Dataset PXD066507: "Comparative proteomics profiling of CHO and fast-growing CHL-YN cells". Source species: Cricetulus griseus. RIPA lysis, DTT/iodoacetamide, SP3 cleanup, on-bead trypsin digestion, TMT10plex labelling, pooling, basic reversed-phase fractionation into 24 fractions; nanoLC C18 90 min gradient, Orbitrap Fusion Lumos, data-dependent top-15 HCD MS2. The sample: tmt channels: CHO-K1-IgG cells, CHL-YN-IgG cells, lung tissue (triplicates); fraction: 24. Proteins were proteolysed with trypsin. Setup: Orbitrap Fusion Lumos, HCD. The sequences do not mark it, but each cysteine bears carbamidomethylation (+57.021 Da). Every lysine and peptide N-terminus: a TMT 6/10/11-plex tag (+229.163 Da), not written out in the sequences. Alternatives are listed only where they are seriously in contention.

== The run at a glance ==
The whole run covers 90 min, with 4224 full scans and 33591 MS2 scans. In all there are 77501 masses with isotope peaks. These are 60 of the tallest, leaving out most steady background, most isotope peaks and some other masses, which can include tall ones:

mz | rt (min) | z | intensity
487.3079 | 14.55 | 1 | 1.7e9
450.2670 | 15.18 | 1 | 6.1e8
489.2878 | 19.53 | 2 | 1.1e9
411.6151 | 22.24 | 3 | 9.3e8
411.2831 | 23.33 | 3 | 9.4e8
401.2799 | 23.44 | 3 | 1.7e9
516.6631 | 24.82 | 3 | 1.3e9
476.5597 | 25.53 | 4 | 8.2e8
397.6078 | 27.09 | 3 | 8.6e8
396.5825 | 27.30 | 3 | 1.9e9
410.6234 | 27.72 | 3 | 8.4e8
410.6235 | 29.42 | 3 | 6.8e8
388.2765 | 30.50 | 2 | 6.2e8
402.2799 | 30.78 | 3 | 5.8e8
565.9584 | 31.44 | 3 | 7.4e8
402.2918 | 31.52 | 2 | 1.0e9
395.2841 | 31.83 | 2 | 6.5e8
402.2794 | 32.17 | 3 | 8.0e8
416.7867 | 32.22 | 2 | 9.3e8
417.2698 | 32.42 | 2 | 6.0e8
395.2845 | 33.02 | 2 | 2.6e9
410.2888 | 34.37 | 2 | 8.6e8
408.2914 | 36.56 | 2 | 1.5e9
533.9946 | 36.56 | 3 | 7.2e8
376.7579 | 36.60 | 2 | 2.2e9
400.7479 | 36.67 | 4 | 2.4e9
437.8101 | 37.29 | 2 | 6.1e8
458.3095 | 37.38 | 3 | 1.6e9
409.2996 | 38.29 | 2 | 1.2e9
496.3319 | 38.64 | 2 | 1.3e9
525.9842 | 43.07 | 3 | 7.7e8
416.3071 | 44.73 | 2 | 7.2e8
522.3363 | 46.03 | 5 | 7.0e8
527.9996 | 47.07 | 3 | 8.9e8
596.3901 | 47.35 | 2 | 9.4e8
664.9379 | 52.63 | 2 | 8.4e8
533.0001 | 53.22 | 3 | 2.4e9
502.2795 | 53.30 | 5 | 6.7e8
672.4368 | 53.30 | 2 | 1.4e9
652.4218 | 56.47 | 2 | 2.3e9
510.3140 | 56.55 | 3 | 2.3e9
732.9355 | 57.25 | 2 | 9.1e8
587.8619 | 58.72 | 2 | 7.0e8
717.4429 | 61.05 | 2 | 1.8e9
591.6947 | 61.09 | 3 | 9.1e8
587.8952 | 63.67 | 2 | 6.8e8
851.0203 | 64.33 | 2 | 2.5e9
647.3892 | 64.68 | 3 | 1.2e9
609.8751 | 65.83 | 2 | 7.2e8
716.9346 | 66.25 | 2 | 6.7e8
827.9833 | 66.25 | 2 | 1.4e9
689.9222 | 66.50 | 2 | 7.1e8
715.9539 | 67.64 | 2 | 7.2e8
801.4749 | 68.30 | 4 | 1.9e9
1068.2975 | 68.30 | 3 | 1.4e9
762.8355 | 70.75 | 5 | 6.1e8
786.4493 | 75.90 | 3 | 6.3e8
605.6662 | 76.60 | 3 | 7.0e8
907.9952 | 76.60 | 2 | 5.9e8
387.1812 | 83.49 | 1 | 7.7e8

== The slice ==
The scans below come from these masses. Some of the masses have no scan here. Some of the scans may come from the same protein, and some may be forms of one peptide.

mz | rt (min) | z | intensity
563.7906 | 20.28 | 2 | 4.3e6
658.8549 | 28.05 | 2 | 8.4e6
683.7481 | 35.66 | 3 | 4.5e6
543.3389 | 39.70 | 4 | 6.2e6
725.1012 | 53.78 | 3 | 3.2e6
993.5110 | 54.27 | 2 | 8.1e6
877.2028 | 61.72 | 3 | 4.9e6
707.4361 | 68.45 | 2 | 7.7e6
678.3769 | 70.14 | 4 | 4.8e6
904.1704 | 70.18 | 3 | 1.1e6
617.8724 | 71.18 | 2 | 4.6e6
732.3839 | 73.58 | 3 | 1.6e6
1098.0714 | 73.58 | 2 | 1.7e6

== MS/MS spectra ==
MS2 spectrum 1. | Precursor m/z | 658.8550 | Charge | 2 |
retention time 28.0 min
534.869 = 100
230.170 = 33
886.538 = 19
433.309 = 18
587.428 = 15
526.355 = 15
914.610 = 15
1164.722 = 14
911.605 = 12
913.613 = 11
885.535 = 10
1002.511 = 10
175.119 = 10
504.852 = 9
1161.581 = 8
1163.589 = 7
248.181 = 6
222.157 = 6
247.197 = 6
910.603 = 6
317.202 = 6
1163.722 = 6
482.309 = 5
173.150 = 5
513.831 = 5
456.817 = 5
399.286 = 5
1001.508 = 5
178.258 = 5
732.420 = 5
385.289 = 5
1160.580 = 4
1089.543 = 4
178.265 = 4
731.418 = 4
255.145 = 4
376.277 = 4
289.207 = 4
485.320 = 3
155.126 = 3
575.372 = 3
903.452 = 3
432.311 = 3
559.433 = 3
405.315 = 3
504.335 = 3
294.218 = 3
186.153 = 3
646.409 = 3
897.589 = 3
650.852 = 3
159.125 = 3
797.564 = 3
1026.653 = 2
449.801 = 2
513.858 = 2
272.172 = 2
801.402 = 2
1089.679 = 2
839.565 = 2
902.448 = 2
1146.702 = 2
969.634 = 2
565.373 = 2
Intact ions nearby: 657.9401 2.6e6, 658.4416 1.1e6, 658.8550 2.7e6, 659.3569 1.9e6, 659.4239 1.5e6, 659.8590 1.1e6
Putative peptide: SPQEETLQR
Match probability: 0.90
Protein: Rho guanine nucleotide exchange factor 2 (Arhgef2, G3HGA3)
Peak identities: 175.119 is y1 +R | 903.452 is y7 | 317.202 is b1 +S | 289.207 is a1 | 230.170 is intact tag

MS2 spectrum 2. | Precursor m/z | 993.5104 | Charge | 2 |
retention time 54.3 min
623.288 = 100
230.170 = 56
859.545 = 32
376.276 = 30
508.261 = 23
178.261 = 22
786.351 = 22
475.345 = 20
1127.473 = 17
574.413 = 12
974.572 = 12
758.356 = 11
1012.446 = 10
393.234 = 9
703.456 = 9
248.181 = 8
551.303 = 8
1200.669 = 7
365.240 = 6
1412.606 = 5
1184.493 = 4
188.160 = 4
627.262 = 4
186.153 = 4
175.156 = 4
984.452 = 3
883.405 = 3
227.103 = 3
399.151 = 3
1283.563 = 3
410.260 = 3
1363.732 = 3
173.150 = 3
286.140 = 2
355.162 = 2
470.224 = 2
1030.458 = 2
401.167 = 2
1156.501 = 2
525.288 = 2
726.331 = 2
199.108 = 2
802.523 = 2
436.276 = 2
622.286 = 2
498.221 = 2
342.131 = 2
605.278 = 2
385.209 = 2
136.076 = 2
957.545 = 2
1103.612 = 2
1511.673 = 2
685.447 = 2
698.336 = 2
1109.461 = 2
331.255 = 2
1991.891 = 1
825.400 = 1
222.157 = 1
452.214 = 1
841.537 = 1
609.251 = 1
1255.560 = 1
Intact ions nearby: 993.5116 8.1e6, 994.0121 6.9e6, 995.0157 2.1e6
Putative peptide: YDDYPEN[Deamidated]GVEVVK
Match probability: 0.99
Protein: E3 ubiquitin-protein ligase UHRF (H671_5g15174, A0A061I1Z0)
Peak identities: 376.276 is y1 +K | 475.345 is y2 +V | 574.413 is y3 +V | 703.456 is y4 +E | 802.523 is y5 +V | 859.545 is y6 +G | 974.572 is y7 +N[Deamidated] | 1103.612 is y8 +E | 1200.669 is y9 +P | 1363.732 is y10 +Y | 393.234 is b1 +Y | 508.261 is b2 +D | 623.288 is b3 +D | 786.351 is b4 +Y | 883.405 is b5 +P | 1012.446 is b6 +E | 1127.473 is b7 +N[Deamidated] | 1184.493 is b8 +G | 1283.563 is b9 +V | 1412.606 is b10 +E | 1511.673 is b11 +V | 685.447 is y4-H2O | 841.537 is y6-H2O | 957.545 is y7-NH3 | 605.278 is b3-H2O | 1109.461 is b7-H2O | 365.240 is a1 | 758.356 is a4 | 984.452 is a6 | 1156.501 is a8 | 199.108 is internal PE-CO | 227.103 is internal PE | 286.140 is internal GVE | 342.131 is internal PEN[Deamidated] | 385.209 is internal GVEV | 399.151 is internal PEN[Deamidated]G | 401.167 is internal EN[Deamidated]GV | 498.221 is internal PEN[Deamidated]GV | 627.262 is internal PEN[Deamidated]GVE | 136.076 is imm Y | 230.170 is intact tag

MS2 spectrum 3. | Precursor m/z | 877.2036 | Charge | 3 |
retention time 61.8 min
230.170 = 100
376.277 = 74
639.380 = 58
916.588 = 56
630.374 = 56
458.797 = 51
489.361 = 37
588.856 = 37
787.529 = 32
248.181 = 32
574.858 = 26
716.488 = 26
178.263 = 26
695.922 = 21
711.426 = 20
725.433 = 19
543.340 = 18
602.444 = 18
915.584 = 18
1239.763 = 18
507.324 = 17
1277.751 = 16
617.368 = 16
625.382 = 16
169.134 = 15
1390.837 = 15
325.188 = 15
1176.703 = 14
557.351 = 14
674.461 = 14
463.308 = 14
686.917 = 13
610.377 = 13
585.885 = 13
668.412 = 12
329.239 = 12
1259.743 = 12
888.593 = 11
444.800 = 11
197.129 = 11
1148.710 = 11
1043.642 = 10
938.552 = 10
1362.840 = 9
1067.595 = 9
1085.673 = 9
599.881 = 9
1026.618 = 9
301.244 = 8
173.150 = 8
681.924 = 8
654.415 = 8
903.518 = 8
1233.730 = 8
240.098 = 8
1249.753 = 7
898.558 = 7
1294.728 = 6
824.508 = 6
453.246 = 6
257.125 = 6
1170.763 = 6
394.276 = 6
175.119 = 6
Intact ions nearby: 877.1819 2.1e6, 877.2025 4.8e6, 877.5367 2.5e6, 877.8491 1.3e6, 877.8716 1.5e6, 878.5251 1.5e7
Putative peptide: SKLEPYTLPVQQANLIK
Match probability: 0.99
Protein: E3 ubiquitin-protein ligase UHRF (H671_5g15174, A0A061I1Z0)
Peak identities: 376.277 is y1 +K | 489.361 is y2 +I | 602.444 is y3 +L | 716.488 is y4 +N | 915.584 is y6 +QA | 1043.642 is y7 +Q | 1239.763 is y9 +PV | 674.461 is b2 +SK | 394.276 is b3²⁺ +L | 916.588 is b4 +E | 458.797 is b4²⁺ | 507.324 is b5²⁺ +P | 1176.703 is b6 +Y | 588.856 is b6²⁺ | 1277.751 is b7 +T | 639.380 is b7²⁺ | 1390.837 is b8 +L | 695.922 is b8²⁺ | 898.558 is y6-NH3 | 1026.618 is y7-NH3 | 668.412 is y10-NH3²⁺ | 1259.743 is b7-H2O | 630.374 is b7-H2O²⁺ | 686.917 is b8-H2O²⁺ | 888.593 is a4 | 1148.710 is a6 | 1249.753 is a7 | 1362.840 is a8 | 169.134 is internal PV-CO | 197.129 is internal PV | 257.125 is internal QQ | 325.188 is internal PVQ | 453.246 is internal PVQQ | 230.170 is intact tag

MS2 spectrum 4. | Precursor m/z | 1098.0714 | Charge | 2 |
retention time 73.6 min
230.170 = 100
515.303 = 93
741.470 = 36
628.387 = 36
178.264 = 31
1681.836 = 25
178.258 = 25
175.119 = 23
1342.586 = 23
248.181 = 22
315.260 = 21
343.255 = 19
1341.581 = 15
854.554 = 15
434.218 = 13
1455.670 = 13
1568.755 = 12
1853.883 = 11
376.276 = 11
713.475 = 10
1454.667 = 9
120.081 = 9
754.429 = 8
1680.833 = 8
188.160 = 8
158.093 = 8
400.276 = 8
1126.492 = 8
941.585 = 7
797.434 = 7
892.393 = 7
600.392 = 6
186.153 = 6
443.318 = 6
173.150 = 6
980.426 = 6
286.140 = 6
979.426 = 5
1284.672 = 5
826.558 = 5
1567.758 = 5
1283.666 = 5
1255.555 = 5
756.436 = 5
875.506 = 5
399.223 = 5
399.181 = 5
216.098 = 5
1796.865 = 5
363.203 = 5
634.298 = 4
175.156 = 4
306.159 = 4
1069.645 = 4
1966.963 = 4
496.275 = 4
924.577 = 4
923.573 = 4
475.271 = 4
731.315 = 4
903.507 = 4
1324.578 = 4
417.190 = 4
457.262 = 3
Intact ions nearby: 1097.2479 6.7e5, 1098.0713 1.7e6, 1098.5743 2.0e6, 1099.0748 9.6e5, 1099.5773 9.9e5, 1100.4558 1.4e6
Putative peptide: LGDLLISQFSGSNAEQMR
Match probability: 0.99
Protein: Rho guanine nucleotide exchange factor 2 (Arhgef2, G3HGA3)
Peak identities: 175.119 is y1 +R | 306.159 is y2 +M | 434.218 is y3 +Q | 634.298 is y5 +AE | 892.393 is y8 +GSN | 979.426 is y9 +S | 1126.492 is y10 +F | 1341.581 is y12 +SQ | 1454.667 is y13 +I | 1567.758 is y14 +L | 1680.833 is y15 +L | 343.255 is b1 +L | 400.276 is b2 +G | 515.303 is b3 +D | 628.387 is b4 +L | 741.470 is b5 +L | 854.554 is b6 +I | 941.585 is b7 +S | 1069.645 is b8 +Q | 158.093 is y1-NH3 | 417.190 is y3-NH3 | 731.315 is y6-NH3 | 923.573 is b7-H2O | 315.260 is a1 | 600.392 is a4 | 713.475 is a5 | 826.558 is a6 | 216.098 is internal SQ | 286.140 is internal GDL | 399.223 is internal GDLL | 120.081 is imm F | 230.170 is intact tag | 924.577 is b7-H2O iso1 | 980.426 is y9 iso1 | 1342.586 is y12 iso1 | 1455.670 is y13 iso1

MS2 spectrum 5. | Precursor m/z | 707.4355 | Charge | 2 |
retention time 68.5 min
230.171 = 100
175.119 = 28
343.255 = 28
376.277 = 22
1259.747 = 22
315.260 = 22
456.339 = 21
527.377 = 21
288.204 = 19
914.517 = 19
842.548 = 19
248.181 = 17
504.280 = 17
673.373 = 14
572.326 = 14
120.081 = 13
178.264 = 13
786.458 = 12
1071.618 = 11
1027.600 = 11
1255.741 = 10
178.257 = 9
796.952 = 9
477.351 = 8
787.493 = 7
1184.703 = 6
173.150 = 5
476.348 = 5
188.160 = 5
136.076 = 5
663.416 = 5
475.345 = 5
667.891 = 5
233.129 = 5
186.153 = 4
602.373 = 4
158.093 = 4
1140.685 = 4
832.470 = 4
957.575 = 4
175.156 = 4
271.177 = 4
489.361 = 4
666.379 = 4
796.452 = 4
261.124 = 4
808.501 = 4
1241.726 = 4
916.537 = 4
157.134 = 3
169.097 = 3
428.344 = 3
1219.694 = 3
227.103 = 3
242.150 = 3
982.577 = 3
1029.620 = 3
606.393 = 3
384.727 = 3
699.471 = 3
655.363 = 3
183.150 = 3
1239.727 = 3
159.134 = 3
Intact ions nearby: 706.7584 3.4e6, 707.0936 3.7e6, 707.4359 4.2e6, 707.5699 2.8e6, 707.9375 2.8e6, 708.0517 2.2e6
Putative peptide: LNDTIQLLVR
Match probability: 0.99
Protein: E3 ubiquitin-protein ligase UHRF (H671_5g15174, A0A061I1Z0)
Peak identities: 175.119 is y1 +R | 842.548 is y7 | 957.575 is y8 +D | 1071.618 is y9 +N | 343.255 is b1 +L | 572.326 is b3 +ND | 673.373 is b4 +T | 786.458 is b5 +I | 914.517 is b6 +Q | 1027.600 is b7 +L | 1140.685 is b8 +L | 158.093 is y1-NH3 | 655.363 is b4-H2O | 315.260 is a1 | 230.171 is intact tag
Looks chimeric with: ILAPYLEIKDSEIR, charge 3, m/z 706.76; its peaks: 288.204 is y2 | 456.339 is b2 | 504.280 is y4 | 527.377 is b3 | 787.493 is b5 | 1029.620 is b7

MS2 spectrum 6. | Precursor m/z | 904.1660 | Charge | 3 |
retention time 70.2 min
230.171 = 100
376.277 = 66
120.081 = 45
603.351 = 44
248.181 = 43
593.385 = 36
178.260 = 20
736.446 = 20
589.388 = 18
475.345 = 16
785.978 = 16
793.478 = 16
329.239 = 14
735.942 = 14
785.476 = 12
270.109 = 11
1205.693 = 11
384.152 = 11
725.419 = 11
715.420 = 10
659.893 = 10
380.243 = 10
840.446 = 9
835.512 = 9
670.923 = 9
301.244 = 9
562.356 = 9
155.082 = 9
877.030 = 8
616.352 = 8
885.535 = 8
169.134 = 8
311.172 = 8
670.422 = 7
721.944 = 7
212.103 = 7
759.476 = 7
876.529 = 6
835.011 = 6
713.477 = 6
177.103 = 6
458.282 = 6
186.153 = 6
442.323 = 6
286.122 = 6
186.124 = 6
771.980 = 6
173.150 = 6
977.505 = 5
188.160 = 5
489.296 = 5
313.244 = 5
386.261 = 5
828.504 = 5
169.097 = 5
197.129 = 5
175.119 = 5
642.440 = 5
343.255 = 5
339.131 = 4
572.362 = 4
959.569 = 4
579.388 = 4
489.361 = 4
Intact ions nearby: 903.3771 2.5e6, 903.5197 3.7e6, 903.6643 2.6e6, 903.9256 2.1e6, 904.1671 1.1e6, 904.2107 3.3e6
Putative peptide: GKDFAIDIINSTHDYWK
Match probability: 0.99
Protein: inorganic diphosphatase (Ppa1, A0A9J7EWB5)
Peak identities: 376.277 is y1 +K | 562.356 is y2 +W | 725.419 is y3 +Y | 840.446 is y4 +D | 977.505 is y5 +H | 759.476 is b3 +GKD | 380.243 is b3²⁺ | 489.296 is b5²⁺ +FA | 1205.693 is b7 +ID | 603.351 is b7²⁺ | 659.893 is b8²⁺ +I | 959.569 is b5-H2O | 120.081 is imm F | 230.171 is intact tag

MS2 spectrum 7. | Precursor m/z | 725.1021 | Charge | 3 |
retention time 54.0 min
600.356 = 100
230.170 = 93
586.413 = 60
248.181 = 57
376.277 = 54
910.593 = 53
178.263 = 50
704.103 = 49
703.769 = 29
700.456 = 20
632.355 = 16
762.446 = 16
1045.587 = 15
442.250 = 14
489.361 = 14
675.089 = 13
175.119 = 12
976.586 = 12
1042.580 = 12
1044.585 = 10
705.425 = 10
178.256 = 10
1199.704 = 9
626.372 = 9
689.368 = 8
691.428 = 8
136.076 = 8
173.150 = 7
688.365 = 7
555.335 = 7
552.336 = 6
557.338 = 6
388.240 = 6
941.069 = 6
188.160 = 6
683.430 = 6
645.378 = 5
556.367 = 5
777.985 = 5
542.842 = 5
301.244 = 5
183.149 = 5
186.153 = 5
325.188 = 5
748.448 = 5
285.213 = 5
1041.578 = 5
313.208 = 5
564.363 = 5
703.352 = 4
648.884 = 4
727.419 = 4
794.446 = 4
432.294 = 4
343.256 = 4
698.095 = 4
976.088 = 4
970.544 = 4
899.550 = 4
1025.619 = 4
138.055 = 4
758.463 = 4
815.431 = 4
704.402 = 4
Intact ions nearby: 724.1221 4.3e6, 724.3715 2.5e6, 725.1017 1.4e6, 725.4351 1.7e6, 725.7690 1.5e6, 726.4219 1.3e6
Putative peptide: M[Oxidation]EIATKDPLNPIK
Match probability: 0.99
Protein: inorganic diphosphatase (Ppa1, A0A9J7EWB5)
Peak identities: 376.277 is y1 +K | 489.361 is y2 +I | 586.413 is y3 +P | 700.456 is y4 +N | 910.593 is y6 +PL | 1025.619 is y7 +D | 777.985 is y10²⁺ +ATK | 632.355 is b7²⁺ | 794.446 is b10²⁺ +PLN | 683.430 is y4-NH3 | 442.250 is b2-CH4SO | 555.335 is b3-CH4SO | 626.372 is b4-CH4SO | 727.419 is b5-CH4SO | 1199.704 is b7-CH4SO | 703.769 is p-CH4SO³⁺ | 325.188 is internal PLN | 645.378 is internal ATKD | 230.170 is intact tag | 704.103 is p-CH4SO³⁺ iso1

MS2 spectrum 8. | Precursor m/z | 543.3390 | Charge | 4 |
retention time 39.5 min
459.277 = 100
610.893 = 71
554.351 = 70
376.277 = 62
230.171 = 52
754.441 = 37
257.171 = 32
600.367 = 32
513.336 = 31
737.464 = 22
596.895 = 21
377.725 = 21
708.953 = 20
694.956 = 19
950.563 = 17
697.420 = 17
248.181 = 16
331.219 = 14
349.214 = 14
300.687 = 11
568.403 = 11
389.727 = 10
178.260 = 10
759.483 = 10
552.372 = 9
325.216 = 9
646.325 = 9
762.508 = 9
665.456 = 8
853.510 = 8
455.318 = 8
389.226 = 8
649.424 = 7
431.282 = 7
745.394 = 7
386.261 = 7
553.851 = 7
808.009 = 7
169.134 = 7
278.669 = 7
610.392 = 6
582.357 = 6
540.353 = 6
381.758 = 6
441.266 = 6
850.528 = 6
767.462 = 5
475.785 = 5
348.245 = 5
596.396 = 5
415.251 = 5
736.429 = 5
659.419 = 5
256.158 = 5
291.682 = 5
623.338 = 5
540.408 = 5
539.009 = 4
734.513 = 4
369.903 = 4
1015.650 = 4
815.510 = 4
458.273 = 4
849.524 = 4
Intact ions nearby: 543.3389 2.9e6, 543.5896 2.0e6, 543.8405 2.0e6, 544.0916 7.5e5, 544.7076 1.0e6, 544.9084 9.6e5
Putative peptide: TQPPPKLPVGPSHK
Match probability: 0.99
Protein: NADH dehydrogenase [ubiquinone] 1 alpha subcomplex subunit 7 (Ndufa7, G3I5R3)
Peak identities: 376.277 is y1 +K | 513.336 is y2 +H | 257.171 is y2²⁺ | 600.367 is y3 +S | 300.687 is y3²⁺ | 697.420 is y4 +P | 349.214 is y4²⁺ | 754.441 is y5 +G | 377.725 is y5²⁺ | 853.510 is y6 +V | 950.563 is y7 +P | 475.785 is y7²⁺ | 759.483 is y10²⁺ +PKL | 808.009 is y11²⁺ +P | 539.009 is y11³⁺ | 331.219 is b1 +T | 459.277 is b2 +Q | 554.351 is b6²⁺ | 610.893 is b7²⁺ +L | 659.419 is b8²⁺ +P | 708.953 is b9²⁺ +V | 737.464 is b10²⁺ +G | 582.357 is y3-H2O | 291.682 is y3-H2O²⁺ | 736.429 is y5-H2O | 441.266 is b2-H2O | 431.282 is a2 | 455.318 is internal PK | 552.372 is internal PPK | 568.403 is internal PKL | 649.424 is internal PPPK | 665.456 is internal PPKL | 762.508 is internal PPPKL | 230.171 is intact tag

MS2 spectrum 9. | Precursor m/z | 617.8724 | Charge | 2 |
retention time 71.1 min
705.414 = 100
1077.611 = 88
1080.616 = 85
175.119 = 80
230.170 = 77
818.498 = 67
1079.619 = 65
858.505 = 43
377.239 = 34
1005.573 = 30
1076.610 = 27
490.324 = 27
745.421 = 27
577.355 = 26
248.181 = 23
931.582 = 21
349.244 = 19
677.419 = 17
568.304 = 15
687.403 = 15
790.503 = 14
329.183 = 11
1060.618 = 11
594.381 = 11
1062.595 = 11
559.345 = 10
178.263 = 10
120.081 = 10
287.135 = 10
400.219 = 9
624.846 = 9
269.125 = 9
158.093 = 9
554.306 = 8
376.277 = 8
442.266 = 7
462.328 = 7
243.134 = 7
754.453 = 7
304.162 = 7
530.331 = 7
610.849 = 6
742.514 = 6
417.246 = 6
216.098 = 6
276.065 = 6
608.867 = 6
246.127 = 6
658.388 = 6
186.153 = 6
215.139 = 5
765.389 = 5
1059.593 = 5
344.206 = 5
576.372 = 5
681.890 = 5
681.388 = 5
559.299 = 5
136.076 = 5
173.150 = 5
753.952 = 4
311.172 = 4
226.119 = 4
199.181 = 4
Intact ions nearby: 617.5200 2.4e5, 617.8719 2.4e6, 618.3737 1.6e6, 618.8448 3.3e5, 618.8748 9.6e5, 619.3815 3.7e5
Putative peptide: FLSQLLER
Match probability: 0.99
Protein: Rho guanine nucleotide exchange factor 2 (Arhgef2, G3HGA3)
Peak identities: 175.119 is y1 +R | 304.162 is y2 +E | 417.246 is y3 +L | 530.331 is y4 +L | 658.388 is y5 +Q | 745.421 is y6 +S | 858.505 is y7 +L | 377.239 is b1 +F | 490.324 is b2 +L | 577.355 is b3 +S | 705.414 is b4 +Q | 818.498 is b5 +L | 931.582 is b6 +L | 1060.618 is b7 +E | 158.093 is y1-NH3 | 287.135 is y2-NH3 | 400.219 is y3-NH3 | 559.345 is b3-H2O | 687.403 is b4-H2O | 349.244 is a1 | 462.328 is a2 | 677.419 is a4 | 790.503 is a5 | 608.867 is p-H2O²⁺ | 215.139 is internal LE-CO | 216.098 is internal SQ | 243.134 is internal LE | 311.172 is internal LSQ-H2O | 329.183 is internal LSQ | 442.266 is internal LSQL | 120.081 is imm F | 230.170 is intact tag

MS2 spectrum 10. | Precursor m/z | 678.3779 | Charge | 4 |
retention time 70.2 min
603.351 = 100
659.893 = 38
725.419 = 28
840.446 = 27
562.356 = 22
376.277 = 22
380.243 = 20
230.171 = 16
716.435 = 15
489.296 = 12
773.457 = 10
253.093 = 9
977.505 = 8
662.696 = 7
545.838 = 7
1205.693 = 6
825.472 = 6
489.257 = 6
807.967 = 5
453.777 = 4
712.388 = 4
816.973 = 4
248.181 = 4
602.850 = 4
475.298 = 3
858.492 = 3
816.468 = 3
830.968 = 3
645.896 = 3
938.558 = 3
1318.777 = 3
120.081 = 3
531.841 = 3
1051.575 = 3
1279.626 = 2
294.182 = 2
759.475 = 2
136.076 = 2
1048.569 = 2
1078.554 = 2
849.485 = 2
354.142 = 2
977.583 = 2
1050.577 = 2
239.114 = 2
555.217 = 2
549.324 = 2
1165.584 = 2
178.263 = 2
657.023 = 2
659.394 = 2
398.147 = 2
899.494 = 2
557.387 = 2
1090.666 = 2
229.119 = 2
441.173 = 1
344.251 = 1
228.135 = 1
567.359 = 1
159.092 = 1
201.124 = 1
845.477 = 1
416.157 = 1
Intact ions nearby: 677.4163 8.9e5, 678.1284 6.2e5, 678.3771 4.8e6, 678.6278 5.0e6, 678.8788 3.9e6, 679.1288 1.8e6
Same neutral mass as scan 6, in a different charge state and at about the same time. Recurring here: that scan's b7, b7²⁺, b8²⁺, y1, y2, y3, y4 and y5.
Putative peptide: GKDFAIDIINSTHDYWK
Match probability: 0.99
Protein: inorganic diphosphatase (Ppa1, A0A9J7EWB5)
Peak identities: 376.277 is y1 +K | 562.356 is y2 +W | 725.419 is y3 +Y | 840.446 is y4 +D | 977.505 is y5 +H | 489.257 is y5²⁺ | 1078.554 is y6 +T | 1165.584 is y7 +S | 1279.626 is y8 +N | 759.475 is b3 +GKD | 380.243 is b3²⁺ | 453.777 is b4²⁺ +F | 977.583 is b5 +A | 489.296 is b5²⁺ | 1090.666 is b6 +I | 545.838 is b6²⁺ | 1205.693 is b7 +D | 603.351 is b7²⁺ | 1318.777 is b8 +I | 659.893 is b8²⁺ | 716.435 is b9²⁺ +I | 773.457 is b10²⁺ +N | 816.973 is b11²⁺ +S | 662.696 is b14³⁺ +THD | 807.967 is b11-H2O²⁺ | 858.492 is b12-H2O²⁺ | 201.124 is internal ID-CO | 228.135 is internal IN | 229.119 is internal ID | 239.114 is internal TH | 253.093 is internal HD | 354.142 is internal THD | 416.157 is internal HDY | 441.173 is internal STHD | 120.081 is imm F | 136.076 is imm Y | 159.092 is imm W | 230.171 is intact tag

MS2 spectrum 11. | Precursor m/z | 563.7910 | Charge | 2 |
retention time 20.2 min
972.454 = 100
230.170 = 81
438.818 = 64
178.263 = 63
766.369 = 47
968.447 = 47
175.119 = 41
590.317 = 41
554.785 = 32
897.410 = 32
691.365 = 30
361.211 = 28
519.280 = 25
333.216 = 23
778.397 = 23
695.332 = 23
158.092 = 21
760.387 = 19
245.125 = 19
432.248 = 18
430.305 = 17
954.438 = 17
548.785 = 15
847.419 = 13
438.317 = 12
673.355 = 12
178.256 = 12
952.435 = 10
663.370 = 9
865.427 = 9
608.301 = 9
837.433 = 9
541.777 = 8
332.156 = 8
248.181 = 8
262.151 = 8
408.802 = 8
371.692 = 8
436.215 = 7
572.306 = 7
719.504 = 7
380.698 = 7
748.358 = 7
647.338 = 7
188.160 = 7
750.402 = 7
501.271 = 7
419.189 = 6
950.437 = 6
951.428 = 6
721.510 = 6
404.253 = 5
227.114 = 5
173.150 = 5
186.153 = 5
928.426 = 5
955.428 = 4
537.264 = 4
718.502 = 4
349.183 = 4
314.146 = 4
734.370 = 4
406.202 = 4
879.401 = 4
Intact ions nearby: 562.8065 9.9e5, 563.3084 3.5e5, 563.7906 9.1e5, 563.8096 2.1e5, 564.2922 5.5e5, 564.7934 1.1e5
Putative peptide: MASATSSSR
Match probability: 0.99
Protein: E3 ubiquitin-protein ligase UHRF (H671_5g15174, A0A061I1Z0)
Peak identities: 175.119 is y1 +R | 262.151 is y2 +S | 349.183 is y3 +S | 436.215 is y4 +S | 537.264 is y5 +T | 608.301 is y6 +A | 695.332 is y7 +S | 766.369 is y8 +A | 361.211 is b1 +M | 432.248 is b2 +A | 519.280 is b3 +S | 590.317 is b4 +A | 691.365 is b5 +T | 778.397 is b6 +S | 865.427 is b7 +S | 158.092 is y1-NH3 | 245.125 is y2-NH3 | 332.156 is y3-NH3 | 419.189 is y4-NH3 | 748.358 is y8-H2O | 501.271 is b3-H2O | 572.306 is b4-H2O | 673.355 is b5-H2O | 760.387 is b6-H2O | 847.419 is b7-H2O | 333.216 is a1 | 404.253 is a2 | 663.370 is a5 | 750.402 is a6 | 837.433 is a7 | 554.785 is p-H2O²⁺ | 230.170 is intact tag

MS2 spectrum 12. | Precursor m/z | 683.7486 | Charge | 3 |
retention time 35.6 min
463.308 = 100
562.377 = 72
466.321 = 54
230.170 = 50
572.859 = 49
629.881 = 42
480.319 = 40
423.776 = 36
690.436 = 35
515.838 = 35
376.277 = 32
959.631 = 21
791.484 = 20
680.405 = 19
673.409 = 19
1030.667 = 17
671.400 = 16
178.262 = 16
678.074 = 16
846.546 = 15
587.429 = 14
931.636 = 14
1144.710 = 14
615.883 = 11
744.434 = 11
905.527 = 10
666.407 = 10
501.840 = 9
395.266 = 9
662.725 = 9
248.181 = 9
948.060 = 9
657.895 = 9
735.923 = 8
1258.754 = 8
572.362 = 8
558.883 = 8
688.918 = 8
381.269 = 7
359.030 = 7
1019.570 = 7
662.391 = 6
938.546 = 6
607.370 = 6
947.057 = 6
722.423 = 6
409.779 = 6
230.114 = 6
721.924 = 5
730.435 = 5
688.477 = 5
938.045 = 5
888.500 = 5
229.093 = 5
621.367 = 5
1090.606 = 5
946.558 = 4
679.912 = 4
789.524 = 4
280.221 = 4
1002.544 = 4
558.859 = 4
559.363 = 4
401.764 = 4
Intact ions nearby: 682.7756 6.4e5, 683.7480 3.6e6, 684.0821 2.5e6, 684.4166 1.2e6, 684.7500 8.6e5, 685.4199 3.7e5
Putative peptide: KTTGLANNTQVSK
Match probability: 0.99
Protein: E3 ubiquitin-protein ligase UHRF (H671_5g15174, A0A061I1Z0)
Peak identities: 376.277 is y1 +K | 463.308 is y2 +S | 562.377 is y3 +V | 690.436 is y4 +Q | 791.484 is y5 +T | 905.527 is y6 +N | 1019.570 is y7 +N | 1090.606 is y8 +A | 587.429 is b1 +K | 688.477 is b2 +T | 789.524 is b3 +T | 395.266 is b3²⁺ | 846.546 is b4 +G | 423.776 is b4²⁺ | 959.631 is b5 +L | 480.319 is b5²⁺ | 1030.667 is b6 +A | 515.838 is b6²⁺ | 1144.710 is b7 +N | 572.859 is b7²⁺ | 1258.754 is b8 +N | 629.881 is b8²⁺ | 680.405 is b9²⁺ +T | 744.434 is b10²⁺ +Q | 673.409 is y4-NH3 | 888.500 is y6-NH3 | 1002.544 is y7-NH3 | 621.367 is b8-NH3²⁺ | 671.400 is b9-H2O²⁺ | 735.923 is b10-NH3²⁺ | 931.636 is a5 | 678.074 is p-NH3³⁺ | 229.093 is internal NN | 230.114 is internal TQ | 230.170 is intact tag

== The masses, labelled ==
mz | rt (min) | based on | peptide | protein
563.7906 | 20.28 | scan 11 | MASATSSSR | E3 ubiquitin-protein ligase UHRF (A0A061I1Z0)
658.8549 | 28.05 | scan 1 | SPQEETLQR | Arhgef2
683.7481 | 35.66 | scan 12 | KTTGLANNTQVSK | E3 ubiquitin-protein ligase UHRF (A0A061I1Z0)
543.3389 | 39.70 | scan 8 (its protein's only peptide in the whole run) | TQPPPKLPVGPSHK | Ndufa7 (rests on one peptide)
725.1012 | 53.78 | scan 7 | M[Oxidation]EIATKDPLNPIK | Ppa1
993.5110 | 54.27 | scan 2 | YDDYPEN[Deamidated]GVEVVK | E3 ubiquitin-protein ligase UHRF (A0A061I1Z0)
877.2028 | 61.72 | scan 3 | SKLEPYTLPVQQANLIK | E3 ubiquitin-protein ligase UHRF (A0A061I1Z0)
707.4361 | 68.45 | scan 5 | LNDTIQLLVR | E3 ubiquitin-protein ligase UHRF (A0A061I1Z0)
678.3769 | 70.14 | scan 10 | GKDFAIDIINSTHDYWK | Ppa1
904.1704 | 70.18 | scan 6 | GKDFAIDIINSTHDYWK | Ppa1
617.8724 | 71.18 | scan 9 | FLSQLLER | Arhgef2
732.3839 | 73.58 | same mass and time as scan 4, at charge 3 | LGDLLISQFSGSNAEQMR | Arhgef2
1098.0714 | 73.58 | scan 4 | LGDLLISQFSGSNAEQMR | Arhgef2

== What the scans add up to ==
- Scans 1, 4 and 9: 3 peptides of Rho guanine nucleotide exchange factor 2 (Arhgef2, G3HGA3). These scans cover residues 339-346, 364-381 and 778-786 of its 1031 residues.
- Scans 2, 3, 5, 11 and 12: 5 peptides of E3 ubiquitin-protein ligase UHRF (H671_5g15174, A0A061I1Z0). These scans cover residues 76-85, 195-207, 402-410, 684-696 and 698-714 of its 1620 residues.
- Scans 6, 7 and 10: 2 peptides of inorganic diphosphatase (Ppa1, A0A9J7EWB5). These scans cover residues 58-70 and 212-228 of its 289 residues.